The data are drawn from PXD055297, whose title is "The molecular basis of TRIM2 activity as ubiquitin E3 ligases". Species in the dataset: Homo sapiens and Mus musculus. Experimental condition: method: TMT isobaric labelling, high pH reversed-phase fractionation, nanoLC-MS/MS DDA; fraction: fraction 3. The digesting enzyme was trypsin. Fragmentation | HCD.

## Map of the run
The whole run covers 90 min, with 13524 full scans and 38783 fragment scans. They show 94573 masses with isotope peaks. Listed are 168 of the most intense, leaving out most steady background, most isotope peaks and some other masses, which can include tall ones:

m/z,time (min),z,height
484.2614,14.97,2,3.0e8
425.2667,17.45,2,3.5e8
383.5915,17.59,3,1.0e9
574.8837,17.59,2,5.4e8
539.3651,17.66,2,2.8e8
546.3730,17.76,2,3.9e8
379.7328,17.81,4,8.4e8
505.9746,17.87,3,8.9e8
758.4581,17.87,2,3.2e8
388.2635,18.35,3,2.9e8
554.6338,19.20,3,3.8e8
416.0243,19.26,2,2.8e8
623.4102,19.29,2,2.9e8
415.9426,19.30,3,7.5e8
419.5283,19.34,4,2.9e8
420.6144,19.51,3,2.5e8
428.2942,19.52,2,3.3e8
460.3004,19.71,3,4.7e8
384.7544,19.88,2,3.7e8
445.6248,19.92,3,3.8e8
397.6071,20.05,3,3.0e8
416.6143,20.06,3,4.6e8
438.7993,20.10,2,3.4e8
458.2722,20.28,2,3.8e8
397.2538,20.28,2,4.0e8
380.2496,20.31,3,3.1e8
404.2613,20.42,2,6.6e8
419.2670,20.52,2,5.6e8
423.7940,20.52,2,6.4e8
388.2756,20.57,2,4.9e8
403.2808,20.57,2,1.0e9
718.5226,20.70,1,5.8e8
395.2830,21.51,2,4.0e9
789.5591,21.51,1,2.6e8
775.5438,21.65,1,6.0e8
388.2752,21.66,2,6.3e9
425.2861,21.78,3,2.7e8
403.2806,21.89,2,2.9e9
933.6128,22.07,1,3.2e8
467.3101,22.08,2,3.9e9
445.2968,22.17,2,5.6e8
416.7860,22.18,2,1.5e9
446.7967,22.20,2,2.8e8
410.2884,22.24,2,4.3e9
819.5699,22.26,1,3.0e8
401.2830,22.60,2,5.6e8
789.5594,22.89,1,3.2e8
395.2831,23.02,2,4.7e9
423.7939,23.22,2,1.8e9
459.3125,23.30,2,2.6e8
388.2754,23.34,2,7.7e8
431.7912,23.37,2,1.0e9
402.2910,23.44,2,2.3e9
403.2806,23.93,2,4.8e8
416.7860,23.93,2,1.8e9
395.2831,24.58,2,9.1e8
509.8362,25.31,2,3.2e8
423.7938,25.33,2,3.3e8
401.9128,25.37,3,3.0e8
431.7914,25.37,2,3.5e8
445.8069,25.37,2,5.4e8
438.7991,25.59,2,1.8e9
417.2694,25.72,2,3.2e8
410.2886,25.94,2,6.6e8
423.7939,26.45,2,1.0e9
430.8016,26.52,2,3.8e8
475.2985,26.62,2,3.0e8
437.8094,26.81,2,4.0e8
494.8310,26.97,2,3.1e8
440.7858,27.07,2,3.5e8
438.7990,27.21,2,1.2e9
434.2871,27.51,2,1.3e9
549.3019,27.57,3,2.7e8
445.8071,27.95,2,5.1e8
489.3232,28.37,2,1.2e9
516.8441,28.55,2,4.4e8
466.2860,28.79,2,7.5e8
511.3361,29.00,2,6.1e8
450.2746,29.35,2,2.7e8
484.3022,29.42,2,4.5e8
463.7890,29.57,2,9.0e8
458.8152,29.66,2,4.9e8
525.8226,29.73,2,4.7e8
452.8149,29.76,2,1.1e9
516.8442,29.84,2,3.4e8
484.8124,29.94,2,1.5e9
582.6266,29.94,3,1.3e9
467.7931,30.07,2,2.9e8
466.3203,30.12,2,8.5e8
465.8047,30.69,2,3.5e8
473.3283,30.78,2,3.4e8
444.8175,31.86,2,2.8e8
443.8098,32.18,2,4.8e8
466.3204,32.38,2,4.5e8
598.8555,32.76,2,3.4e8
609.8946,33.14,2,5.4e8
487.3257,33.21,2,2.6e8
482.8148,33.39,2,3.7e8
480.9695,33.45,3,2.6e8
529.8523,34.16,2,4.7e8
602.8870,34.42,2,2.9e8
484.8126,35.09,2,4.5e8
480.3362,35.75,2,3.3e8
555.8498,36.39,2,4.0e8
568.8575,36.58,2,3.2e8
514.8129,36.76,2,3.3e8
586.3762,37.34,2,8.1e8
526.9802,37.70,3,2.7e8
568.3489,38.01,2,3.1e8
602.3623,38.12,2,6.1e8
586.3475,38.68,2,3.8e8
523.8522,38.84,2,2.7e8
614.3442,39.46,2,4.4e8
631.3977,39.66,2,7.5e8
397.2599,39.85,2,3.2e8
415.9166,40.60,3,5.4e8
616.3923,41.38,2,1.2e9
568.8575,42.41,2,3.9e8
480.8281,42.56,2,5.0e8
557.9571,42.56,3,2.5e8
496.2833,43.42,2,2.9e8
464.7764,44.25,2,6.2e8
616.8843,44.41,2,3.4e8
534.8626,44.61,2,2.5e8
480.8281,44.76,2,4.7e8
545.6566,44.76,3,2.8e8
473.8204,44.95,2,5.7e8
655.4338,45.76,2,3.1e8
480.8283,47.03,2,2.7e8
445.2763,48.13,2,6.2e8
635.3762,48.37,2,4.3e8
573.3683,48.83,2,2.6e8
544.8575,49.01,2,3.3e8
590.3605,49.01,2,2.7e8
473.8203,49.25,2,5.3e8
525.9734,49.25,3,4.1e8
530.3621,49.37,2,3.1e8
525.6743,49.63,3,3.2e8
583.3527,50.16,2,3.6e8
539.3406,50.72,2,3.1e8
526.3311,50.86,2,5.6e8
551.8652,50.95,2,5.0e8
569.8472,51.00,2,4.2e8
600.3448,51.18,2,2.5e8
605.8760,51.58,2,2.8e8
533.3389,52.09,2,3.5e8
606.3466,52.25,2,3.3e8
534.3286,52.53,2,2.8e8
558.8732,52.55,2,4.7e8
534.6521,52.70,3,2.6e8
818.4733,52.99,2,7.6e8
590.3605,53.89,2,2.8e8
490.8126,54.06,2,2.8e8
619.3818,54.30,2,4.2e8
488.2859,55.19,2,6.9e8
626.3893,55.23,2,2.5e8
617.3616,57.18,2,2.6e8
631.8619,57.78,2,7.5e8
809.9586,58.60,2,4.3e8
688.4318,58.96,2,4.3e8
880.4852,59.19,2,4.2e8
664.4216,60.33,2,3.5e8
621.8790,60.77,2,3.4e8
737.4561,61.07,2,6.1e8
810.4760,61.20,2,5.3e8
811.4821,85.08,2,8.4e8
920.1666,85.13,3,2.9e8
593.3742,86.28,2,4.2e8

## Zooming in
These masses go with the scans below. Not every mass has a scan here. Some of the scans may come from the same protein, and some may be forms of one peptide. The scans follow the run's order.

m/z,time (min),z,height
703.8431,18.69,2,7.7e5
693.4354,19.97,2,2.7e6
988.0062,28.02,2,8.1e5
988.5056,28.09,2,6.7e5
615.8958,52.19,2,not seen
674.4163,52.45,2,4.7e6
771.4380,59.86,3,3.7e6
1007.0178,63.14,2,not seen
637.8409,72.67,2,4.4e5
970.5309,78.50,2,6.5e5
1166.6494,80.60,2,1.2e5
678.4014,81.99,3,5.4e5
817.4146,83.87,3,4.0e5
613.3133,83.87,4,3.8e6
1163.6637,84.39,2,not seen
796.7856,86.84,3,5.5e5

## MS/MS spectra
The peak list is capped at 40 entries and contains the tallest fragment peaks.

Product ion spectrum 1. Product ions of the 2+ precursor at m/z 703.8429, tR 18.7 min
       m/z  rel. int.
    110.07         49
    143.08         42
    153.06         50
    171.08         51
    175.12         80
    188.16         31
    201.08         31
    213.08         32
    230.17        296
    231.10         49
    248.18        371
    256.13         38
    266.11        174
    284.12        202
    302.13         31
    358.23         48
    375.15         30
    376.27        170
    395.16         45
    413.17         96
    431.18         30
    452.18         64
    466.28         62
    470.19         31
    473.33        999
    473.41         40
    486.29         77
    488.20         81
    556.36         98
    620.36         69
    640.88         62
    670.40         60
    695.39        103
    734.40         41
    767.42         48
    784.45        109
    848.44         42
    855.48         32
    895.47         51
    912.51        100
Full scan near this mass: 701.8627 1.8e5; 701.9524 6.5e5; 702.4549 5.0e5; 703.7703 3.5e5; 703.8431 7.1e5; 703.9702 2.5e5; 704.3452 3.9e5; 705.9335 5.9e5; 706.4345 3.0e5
Sequence: (ac)-ASTEGANNM(ox)PK(tmt) (confidence 99%)
Protein: Excitatory amino acid transporter 2 (Slc1a2, P43006)
Assigned peaks:
m/z 201.08: b2
m/z 213.08: TE-H2O internal
m/z 230.17: cleaved tag
m/z 231.10: TE internal
m/z 284.12: b3-H2O
m/z 302.13: b3
m/z 375.15: STEG internal
m/z 376.27: y1
m/z 413.17: b4-H2O
m/z 431.18: b4
m/z 470.19: b5-H2O
m/z 473.33: y2
m/z 488.20: b5
m/z 556.36: y3-CH4SO
m/z 620.36: y3
m/z 670.40: y4-CH4SO
m/z 734.40: y4
m/z 784.45: y5-CH4SO
m/z 848.44: y5
m/z 855.48: y6-CH4SO
m/z 912.51: y7-CH4SO

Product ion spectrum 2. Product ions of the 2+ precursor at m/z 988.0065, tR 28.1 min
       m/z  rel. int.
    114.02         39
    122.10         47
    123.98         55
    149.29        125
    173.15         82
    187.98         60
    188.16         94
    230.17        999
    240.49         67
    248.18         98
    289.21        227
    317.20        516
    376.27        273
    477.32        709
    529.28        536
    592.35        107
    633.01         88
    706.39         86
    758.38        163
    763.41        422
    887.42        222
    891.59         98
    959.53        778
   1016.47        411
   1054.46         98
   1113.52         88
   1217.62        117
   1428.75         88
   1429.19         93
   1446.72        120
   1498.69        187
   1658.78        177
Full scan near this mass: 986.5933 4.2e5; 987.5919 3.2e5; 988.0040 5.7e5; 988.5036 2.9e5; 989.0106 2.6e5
Sequence: (tmt)-SPDTQEEPVGNDTK(tmt) (confidence 99%)
Protein: Nucleolar GTP-binding protein 2 (Gnl2, Q99LH1)
Assigned peaks:
m/z 230.17: cleaved tag
m/z 289.21: a1
m/z 317.20: b1
m/z 376.27: y1
m/z 477.32: y2
m/z 529.28: b3
m/z 592.35: y3
m/z 706.39: y4
m/z 758.38: b5
m/z 763.41: y5
m/z 887.42: b6
m/z 959.53: y7
m/z 1016.47: b7
m/z 1113.52: b8
m/z 1217.62: y9
m/z 1446.72: y11
m/z 1498.69: b12
m/z 1658.78: y13

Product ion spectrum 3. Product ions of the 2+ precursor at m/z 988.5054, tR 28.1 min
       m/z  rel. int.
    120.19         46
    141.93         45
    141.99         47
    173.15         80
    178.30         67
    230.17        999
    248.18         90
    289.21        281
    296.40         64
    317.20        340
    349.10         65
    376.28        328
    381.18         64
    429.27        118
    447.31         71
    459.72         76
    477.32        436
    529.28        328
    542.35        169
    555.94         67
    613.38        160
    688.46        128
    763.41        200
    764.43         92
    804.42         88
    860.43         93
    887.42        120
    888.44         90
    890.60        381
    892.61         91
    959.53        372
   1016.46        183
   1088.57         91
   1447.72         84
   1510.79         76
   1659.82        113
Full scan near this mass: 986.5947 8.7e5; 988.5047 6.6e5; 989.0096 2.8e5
Sequence: (tmt)-SPDTQEEPVGNDTK(tmt) isolated at M+1 (confidence 99%)
Protein: Nucleolar GTP-binding protein 2 (Gnl2, Q99LH1)
Assigned peaks:
m/z 230.17: cleaved tag
m/z 289.21: a1
m/z 317.20: b1
m/z 376.28: y1
m/z 477.32: y2
m/z 529.28: b3
m/z 763.41: y5
m/z 887.42: b6
m/z 959.53: y7
m/z 1016.46: b7
m/z 1088.57: y8

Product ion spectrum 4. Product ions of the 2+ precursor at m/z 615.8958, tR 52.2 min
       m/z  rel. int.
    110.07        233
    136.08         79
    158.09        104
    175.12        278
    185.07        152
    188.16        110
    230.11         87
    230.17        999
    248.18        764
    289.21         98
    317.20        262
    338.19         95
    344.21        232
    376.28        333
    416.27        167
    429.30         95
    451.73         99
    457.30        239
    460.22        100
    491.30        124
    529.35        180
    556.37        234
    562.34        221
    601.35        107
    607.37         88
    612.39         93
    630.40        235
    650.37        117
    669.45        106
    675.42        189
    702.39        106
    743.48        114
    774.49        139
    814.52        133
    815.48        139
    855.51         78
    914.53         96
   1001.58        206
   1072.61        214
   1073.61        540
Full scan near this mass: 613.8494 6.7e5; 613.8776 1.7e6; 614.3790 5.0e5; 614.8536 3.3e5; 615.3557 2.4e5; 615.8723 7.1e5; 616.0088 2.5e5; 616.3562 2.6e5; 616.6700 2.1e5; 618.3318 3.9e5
Sequence: (tmt)-NLVLGEK(tmt) (confidence 99%)
Protein: Ribosome assembly protein METTL17, mitochondrial (Mettl17, Q3U2U7)
Assigned peaks:
m/z 230.17: cleaved tag
m/z 344.21: b1
m/z 376.28: y1
m/z 429.30: a2
m/z 457.30: b2
m/z 556.37: b3
m/z 562.34: y3
m/z 607.37: prec-NH3^2+
m/z 669.45: b4
m/z 675.42: y4
m/z 774.49: y5
m/z 855.51: b6
Looks chimeric with: (tmt)-SVLTLANAGR, 2+, precursor 615.87. Ions: y1 175.12, b2 416.27, b3 529.35, b4 630.40, y7 702.39, b5 743.48, b6 814.52, y9 914.53

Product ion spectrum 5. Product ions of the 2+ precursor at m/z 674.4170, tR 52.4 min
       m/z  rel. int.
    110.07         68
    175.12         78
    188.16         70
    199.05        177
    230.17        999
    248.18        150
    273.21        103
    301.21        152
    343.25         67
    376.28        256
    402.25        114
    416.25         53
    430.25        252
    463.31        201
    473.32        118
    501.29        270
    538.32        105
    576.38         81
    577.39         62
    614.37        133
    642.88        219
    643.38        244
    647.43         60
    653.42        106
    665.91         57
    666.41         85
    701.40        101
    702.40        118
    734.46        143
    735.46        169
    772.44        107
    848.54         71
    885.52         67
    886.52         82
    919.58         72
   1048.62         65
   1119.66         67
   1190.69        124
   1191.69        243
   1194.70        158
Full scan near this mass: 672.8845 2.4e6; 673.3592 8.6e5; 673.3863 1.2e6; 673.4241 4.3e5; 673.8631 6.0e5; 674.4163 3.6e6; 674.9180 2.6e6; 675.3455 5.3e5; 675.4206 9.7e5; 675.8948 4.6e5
Sequence: (tmt)-AEAISALSK(tmt) (confidence 99%)
Protein: Golgin subfamily A member 4 (Golga4, Q91VW5)
Assigned peaks:
m/z 230.17: cleaved tag
m/z 273.21: a1
m/z 301.21: b1
m/z 376.28: y1
m/z 402.25: a2
m/z 430.25: b2
m/z 463.31: y2
m/z 501.29: b3
m/z 614.37: b4
m/z 647.43: y4
m/z 701.40: b5
m/z 734.46: y5
m/z 772.44: b6
m/z 885.52: b7

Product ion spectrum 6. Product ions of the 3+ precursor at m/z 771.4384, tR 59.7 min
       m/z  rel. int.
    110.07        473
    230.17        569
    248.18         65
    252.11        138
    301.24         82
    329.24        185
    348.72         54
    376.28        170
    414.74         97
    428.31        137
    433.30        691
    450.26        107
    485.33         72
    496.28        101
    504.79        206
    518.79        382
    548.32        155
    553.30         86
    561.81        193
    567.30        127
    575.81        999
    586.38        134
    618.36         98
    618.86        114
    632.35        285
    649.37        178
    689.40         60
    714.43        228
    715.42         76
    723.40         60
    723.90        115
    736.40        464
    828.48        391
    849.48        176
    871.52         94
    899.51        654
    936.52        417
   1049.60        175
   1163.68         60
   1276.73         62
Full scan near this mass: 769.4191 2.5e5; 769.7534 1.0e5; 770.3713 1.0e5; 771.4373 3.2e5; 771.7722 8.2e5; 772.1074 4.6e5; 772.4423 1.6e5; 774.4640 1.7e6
Sequence: (tmt)-VVGTQNAHNLISISTDGK(tmt) (confidence 99%)
Protein: Cytoplasmic dynein 1 intermediate chain 2 (Dync1i2, O88487)
Assigned peaks:
m/z 110.07: imm. H
m/z 230.17: cleaved tag
m/z 252.11: HN internal
m/z 301.24: a1
m/z 329.24: b1
m/z 376.28: y1
m/z 428.31: b2
m/z 433.30: y2
m/z 485.33: b3
m/z 518.79: b8^2+
m/z 548.32: y3
m/z 567.30: b9-NH3^2+
m/z 575.81: b9^2+
m/z 586.38: b4
m/z 632.35: b10^2+
m/z 649.37: y4
m/z 714.43: b5
m/z 723.40: b12-H2O^2+
m/z 723.90: b12-NH3^2+
m/z 736.40: y5
m/z 828.48: b6
m/z 849.48: y6
m/z 871.52: a7
m/z 899.51: b7
m/z 936.52: y7
m/z 1049.60: y8
m/z 1276.73: y10

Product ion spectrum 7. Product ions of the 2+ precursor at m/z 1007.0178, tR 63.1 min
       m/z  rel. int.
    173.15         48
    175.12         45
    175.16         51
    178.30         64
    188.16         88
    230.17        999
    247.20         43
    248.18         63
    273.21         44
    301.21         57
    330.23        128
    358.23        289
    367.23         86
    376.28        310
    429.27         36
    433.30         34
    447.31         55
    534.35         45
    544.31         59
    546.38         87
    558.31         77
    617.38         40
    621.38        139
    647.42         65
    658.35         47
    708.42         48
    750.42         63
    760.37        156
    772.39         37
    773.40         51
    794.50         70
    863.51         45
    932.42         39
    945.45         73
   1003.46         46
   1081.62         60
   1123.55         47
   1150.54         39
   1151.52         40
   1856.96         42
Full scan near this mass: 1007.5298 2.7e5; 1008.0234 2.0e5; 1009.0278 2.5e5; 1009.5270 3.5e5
Sequence: (tmt)-QWNNC(cam)AFLESSAK(tmt) (confidence 99%)
Protein: Ras-related protein Rap-1b (Rap1b, Q99JI6) (or a close relative)
Assigned peaks:
m/z 230.17: cleaved tag
m/z 330.23: a1
m/z 358.23: b1
m/z 376.28: y1
m/z 447.31: y2
m/z 534.35: y3
m/z 544.31: b2
m/z 621.38: y4
m/z 658.35: b3
m/z 750.42: y5
m/z 772.39: b4
m/z 863.51: y6
m/z 932.42: b5
m/z 1003.46: b6
m/z 1081.62: y8
m/z 1150.54: b7

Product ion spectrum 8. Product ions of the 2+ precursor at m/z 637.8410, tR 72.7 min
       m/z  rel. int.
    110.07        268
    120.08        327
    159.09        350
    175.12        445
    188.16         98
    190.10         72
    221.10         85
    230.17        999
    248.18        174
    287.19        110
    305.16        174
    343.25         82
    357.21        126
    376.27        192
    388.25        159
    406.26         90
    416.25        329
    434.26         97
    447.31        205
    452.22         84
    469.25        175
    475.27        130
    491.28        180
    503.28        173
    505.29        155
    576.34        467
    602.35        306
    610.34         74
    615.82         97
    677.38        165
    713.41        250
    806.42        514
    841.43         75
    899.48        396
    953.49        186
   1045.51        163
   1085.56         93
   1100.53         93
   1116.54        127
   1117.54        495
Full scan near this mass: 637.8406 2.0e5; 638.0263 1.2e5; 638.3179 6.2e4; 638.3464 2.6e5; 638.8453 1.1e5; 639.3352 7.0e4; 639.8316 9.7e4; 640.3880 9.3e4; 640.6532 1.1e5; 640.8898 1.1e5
Sequence: (tmt)-GFAATEFFR (confidence 99%)
Protein: MKIAA4127 protein (Bltp3a, Q570Z6)
Assigned peaks:
m/z 120.08: imm. F
m/z 175.12: y1
m/z 230.17: cleaved tag
m/z 287.19: b1
m/z 305.16: y2-NH3
m/z 406.26: a2
m/z 416.25: b2-H2O
m/z 434.26: b2
m/z 452.22: y3-NH3
m/z 469.25: y3
m/z 505.29: b3
m/z 576.34: b4
m/z 677.38: b5
m/z 806.42: b6
m/z 841.43: y7
m/z 953.49: b7

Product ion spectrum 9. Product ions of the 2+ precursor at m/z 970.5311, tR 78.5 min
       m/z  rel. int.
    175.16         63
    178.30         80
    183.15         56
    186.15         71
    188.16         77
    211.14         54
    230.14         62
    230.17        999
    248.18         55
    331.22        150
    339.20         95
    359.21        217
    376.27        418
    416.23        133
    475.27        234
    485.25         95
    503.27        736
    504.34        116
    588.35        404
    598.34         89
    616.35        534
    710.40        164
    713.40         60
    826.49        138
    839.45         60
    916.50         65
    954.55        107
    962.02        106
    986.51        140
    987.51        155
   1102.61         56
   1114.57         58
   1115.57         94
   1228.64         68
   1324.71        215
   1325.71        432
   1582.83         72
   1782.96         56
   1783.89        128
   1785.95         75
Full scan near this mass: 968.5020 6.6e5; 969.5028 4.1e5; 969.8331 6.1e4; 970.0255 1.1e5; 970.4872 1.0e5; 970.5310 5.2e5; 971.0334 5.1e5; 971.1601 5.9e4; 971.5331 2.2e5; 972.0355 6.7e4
Sequence: (tmt)-EGSLPLQYEW(kyn)QK(tmt) (confidence 90%)
Protein: Coxsackievirus and adenovirus receptor (CXADR, P78310, Homo sapiens)
Assigned peaks:
m/z 183.15: LP-CO internal
m/z 211.14: LP internal
m/z 230.17: cleaved tag
m/z 331.22: a1
m/z 339.20: PLQ internal
m/z 359.21: b1
m/z 376.27: y1
m/z 416.23: b2
m/z 475.27: a3
m/z 485.25: b3-H2O
m/z 503.27: b3
m/z 504.34: y2
m/z 588.35: a4
m/z 598.34: b4-H2O
m/z 616.35: b4
m/z 710.40: y9-H2O^2+
m/z 713.40: b5
m/z 826.49: b6
m/z 954.55: b7
m/z 962.02: prec-NH3^2+
m/z 986.51: y5
m/z 987.51: y5 13C
m/z 1114.57: y6
m/z 1228.64: b9-H2O
m/z 1324.71: y8

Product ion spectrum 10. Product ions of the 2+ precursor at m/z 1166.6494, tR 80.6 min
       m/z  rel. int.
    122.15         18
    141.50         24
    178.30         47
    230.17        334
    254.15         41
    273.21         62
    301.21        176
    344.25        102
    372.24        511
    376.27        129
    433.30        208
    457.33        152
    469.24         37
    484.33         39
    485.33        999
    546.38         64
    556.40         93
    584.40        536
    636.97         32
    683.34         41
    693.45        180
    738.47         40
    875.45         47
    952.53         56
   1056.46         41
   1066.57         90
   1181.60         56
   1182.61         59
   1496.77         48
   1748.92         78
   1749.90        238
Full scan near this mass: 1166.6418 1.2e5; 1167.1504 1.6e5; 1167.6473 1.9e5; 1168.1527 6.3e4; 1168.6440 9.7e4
Sequence: (tmt)-AALVPGVSQVDNGSDFLGK(tmt) (confidence 99%)
Protein: Ribosome assembly protein METTL17, mitochondrial (Mettl17, Q3U2U7)
Assigned peaks:
m/z 230.17: cleaved tag
m/z 254.15: VPG internal
m/z 273.21: a1
m/z 301.21: b1
m/z 344.25: a2
m/z 372.24: b2
m/z 376.27: y1
m/z 433.30: y2
m/z 457.33: a3
m/z 469.24: PGVSQ internal
m/z 485.33: b3
m/z 546.38: y3
m/z 556.40: a4
m/z 584.40: b4
m/z 693.45: y4
m/z 738.47: b6
m/z 952.53: y7
m/z 1066.57: y8
m/z 1181.60: y9
m/z 1182.61: y9 13C

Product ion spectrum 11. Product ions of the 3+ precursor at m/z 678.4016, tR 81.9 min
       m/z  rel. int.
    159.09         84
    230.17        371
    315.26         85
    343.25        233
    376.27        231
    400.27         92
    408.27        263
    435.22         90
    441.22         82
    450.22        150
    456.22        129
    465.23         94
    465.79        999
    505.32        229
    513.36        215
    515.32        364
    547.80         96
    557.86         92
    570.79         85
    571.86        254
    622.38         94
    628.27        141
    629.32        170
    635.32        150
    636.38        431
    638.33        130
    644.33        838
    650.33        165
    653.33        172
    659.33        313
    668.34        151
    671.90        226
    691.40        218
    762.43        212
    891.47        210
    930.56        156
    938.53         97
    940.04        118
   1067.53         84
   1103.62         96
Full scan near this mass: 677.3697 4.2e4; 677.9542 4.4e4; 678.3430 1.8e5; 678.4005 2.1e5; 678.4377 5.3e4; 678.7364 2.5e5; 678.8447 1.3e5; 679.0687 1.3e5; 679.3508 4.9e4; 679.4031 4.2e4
Sequence: (tmt)-K(tmt)LDDVIEAWEK(tmt) (confidence 99%)
Protein: Golgin subfamily A member 4 (Golga4, Q91VW5)
Assigned peaks:
m/z 159.09: imm. W
m/z 230.17: cleaved tag
m/z 376.27: y1
m/z 408.27: b3^2+
m/z 465.79: b4^2+
m/z 505.32: y2
m/z 515.32: b5^2+
m/z 571.86: b6^2+
m/z 636.38: b7^2+
m/z 671.90: b8^2+
m/z 691.40: y3
m/z 762.43: y4
m/z 891.47: y5
m/z 930.56: b4
m/z 1103.62: y7

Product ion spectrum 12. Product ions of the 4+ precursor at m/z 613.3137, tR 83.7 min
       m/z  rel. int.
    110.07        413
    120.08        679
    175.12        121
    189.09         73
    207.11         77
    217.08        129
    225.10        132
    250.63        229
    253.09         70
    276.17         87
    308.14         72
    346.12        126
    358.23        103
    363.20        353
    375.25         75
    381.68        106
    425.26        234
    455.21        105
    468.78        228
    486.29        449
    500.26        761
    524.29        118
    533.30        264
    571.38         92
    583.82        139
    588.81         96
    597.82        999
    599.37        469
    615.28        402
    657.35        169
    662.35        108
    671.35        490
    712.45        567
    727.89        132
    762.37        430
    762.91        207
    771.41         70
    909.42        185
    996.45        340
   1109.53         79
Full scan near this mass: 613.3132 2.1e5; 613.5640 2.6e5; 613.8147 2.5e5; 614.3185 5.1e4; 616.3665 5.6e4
Sequence: (tmt)-QQILHSEEFLSFFDHSTR (confidence 99%)
Protein: Cytoplasmic dynein 1 intermediate chain 2 (Dync1i2, O88487)
Assigned peaks:
m/z 110.07: imm. H
m/z 120.08: imm. F
m/z 175.12: y1
m/z 189.09: ST internal
m/z 217.08: SE internal
m/z 225.10: HS internal
m/z 250.63: y4^2+
m/z 253.09: DH internal
m/z 276.17: y2
m/z 308.14: y5^2+
m/z 346.12: SEE internal
m/z 358.23: b1
m/z 363.20: y3
m/z 381.68: y6^2+
m/z 425.26: b5^2+
m/z 455.21: y7^2+
m/z 468.78: b6^2+
m/z 486.29: b2
m/z 500.26: y4
m/z 524.29: b7-H2O^2+
m/z 533.30: b7^2+
m/z 571.38: a3
m/z 588.81: b8-H2O^2+
m/z 597.82: b8^2+
m/z 599.37: b3
m/z 615.28: y5
m/z 662.35: b9-H2O^2+
m/z 671.35: b9^2+
m/z 712.45: b4
m/z 727.89: b10^2+
m/z 771.41: b11^2+
m/z 909.42: y7
m/z 996.45: y8
m/z 1109.53: y9

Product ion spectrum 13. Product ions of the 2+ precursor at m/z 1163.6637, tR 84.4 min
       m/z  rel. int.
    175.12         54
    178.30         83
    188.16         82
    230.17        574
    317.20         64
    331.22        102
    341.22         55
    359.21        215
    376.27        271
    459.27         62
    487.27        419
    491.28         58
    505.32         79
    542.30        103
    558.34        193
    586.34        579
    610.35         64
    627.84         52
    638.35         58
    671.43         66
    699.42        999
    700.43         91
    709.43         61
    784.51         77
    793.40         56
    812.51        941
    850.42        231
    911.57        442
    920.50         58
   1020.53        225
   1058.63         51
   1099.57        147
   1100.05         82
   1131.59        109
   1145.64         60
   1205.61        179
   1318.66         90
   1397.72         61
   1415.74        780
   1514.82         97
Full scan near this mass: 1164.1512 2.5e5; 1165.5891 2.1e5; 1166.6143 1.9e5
Sequence: (tmt)-EQVLLVPLGQGLGC(cam)QEK(tmt) (confidence 99%)
Protein: MKIAA4127 protein (Bltp3a, Q570Z6)
Assigned peaks:
m/z 230.17: cleaved tag
m/z 331.22: a1
m/z 341.22: QVL internal
m/z 359.21: b1
m/z 376.27: y1
m/z 459.27: a2
m/z 487.27: b2
m/z 505.32: y2
m/z 558.34: a3
m/z 586.34: b3
m/z 671.43: a4
m/z 699.42: b4
m/z 784.51: a5
m/z 793.40: y4
m/z 812.51: b5
m/z 850.42: y5
m/z 911.57: b6
m/z 1020.53: y7
m/z 1205.61: y9
m/z 1415.74: y11
m/z 1514.82: y12

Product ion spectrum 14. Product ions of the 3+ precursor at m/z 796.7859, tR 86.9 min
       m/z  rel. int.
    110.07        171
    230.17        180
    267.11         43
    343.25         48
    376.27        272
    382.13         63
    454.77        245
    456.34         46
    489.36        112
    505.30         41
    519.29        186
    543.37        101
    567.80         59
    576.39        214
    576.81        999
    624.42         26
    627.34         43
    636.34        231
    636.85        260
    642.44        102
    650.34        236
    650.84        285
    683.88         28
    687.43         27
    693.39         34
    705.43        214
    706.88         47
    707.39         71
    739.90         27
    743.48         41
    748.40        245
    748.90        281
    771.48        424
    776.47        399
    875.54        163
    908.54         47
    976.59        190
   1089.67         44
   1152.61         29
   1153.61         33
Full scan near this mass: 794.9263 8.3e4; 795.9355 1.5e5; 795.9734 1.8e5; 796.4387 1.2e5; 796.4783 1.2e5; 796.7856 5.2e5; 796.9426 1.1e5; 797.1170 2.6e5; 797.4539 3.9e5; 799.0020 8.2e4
Sequence: (tmt)-LLSVEHEDFLTVAESLK(tmt) (confidence 99%)
Protein: RCC1 and BTB domain-containing protein 1 (Rcbtb1, Q6NXM2)
Assigned peaks:
m/z 110.07: imm. H
m/z 230.17: cleaved tag
m/z 267.11: EH internal
m/z 343.25: b1
m/z 376.27: y1
m/z 382.13: HED internal
m/z 454.77: b6^2+
m/z 456.34: b2
m/z 489.36: y2
m/z 519.29: b7^2+
m/z 543.37: b3
m/z 567.80: b8-H2O^2+
m/z 576.39: y3
m/z 576.81: b8^2+
m/z 624.42: b4-H2O
m/z 642.44: b4
m/z 650.34: b9^2+
m/z 650.84: b9^2+ 13C
m/z 687.43: y4-H2O
m/z 705.43: y4
m/z 706.88: b10^2+
m/z 707.39: b10^2+ 13C
m/z 748.40: b11-H2O^2+
m/z 748.90: b11-H2O^2+ 13C
m/z 771.48: b5
m/z 776.47: y5
m/z 875.54: y6
m/z 908.54: b6
m/z 976.59: y7
m/z 1089.67: y8
m/z 1152.61: b8
m/z 1153.61: b8 13C

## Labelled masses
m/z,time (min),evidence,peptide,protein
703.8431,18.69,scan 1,(ac)-ASTEGANNM(ox)PK(tmt),Slc1a2
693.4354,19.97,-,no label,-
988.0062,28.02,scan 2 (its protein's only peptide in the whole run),(tmt)-SPDTQEEPVGNDTK(tmt),Gnl2 (rests on one peptide)
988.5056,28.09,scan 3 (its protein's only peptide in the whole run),(tmt)-SPDTQEEPVGNDTK(tmt) isolated at M+1,Gnl2 (rests on one peptide)
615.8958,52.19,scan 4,(tmt)-NLVLGEK(tmt),Mettl17
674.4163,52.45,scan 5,(tmt)-AEAISALSK(tmt),Golga4
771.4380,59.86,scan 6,(tmt)-VVGTQNAHNLISISTDGK(tmt),Dync1i2
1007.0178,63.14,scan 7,(tmt)-QWNNC(cam)AFLESSAK(tmt),Rap1b (or a close relative)
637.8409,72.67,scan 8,(tmt)-GFAATEFFR,Bltp3a
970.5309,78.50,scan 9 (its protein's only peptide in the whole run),(tmt)-EGSLPLQYEW(kyn)QK(tmt),CXADR (rests on one peptide)
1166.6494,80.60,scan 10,(tmt)-AALVPGVSQVDNGSDFLGK(tmt),Mettl17
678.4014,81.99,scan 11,(tmt)-K(tmt)LDDVIEAWEK(tmt),Golga4
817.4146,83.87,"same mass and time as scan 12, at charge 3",(tmt)-QQILHSEEFLSFFDHSTR,Dync1i2
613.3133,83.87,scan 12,(tmt)-QQILHSEEFLSFFDHSTR,Dync1i2
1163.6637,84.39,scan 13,(tmt)-EQVLLVPLGQGLGC(cam)QEK(tmt),Bltp3a
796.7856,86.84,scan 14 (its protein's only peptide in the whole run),(tmt)-LLSVEHEDFLTVAESLK(tmt),Rcbtb1 (rests on one peptide)

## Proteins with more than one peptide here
- Scans 4 and 10: 2 peptides of Ribosome assembly protein METTL17, mitochondrial (Mettl17, Q3U2U7). These scans cover residues 29-47 and 312-318 of its 461 residues.
- Scans 5 and 11: 2 peptides of Golgin subfamily A member 4 (Golga4, Q91VW5). These scans cover residues 1054-1064 and 1408-1416 of its 2238 residues.
- Scans 6 and 12: 2 peptides of Cytoplasmic dynein 1 intermediate chain 2 (Dync1i2, O88487). These scans cover residues 188-205 and 363-380 of its 612 residues.
- Scans 8 and 13: 2 peptides of MKIAA4127 protein (Bltp3a, Q570Z6). These scans cover residues 716-724 and 1455-1471 of its 1510 residues.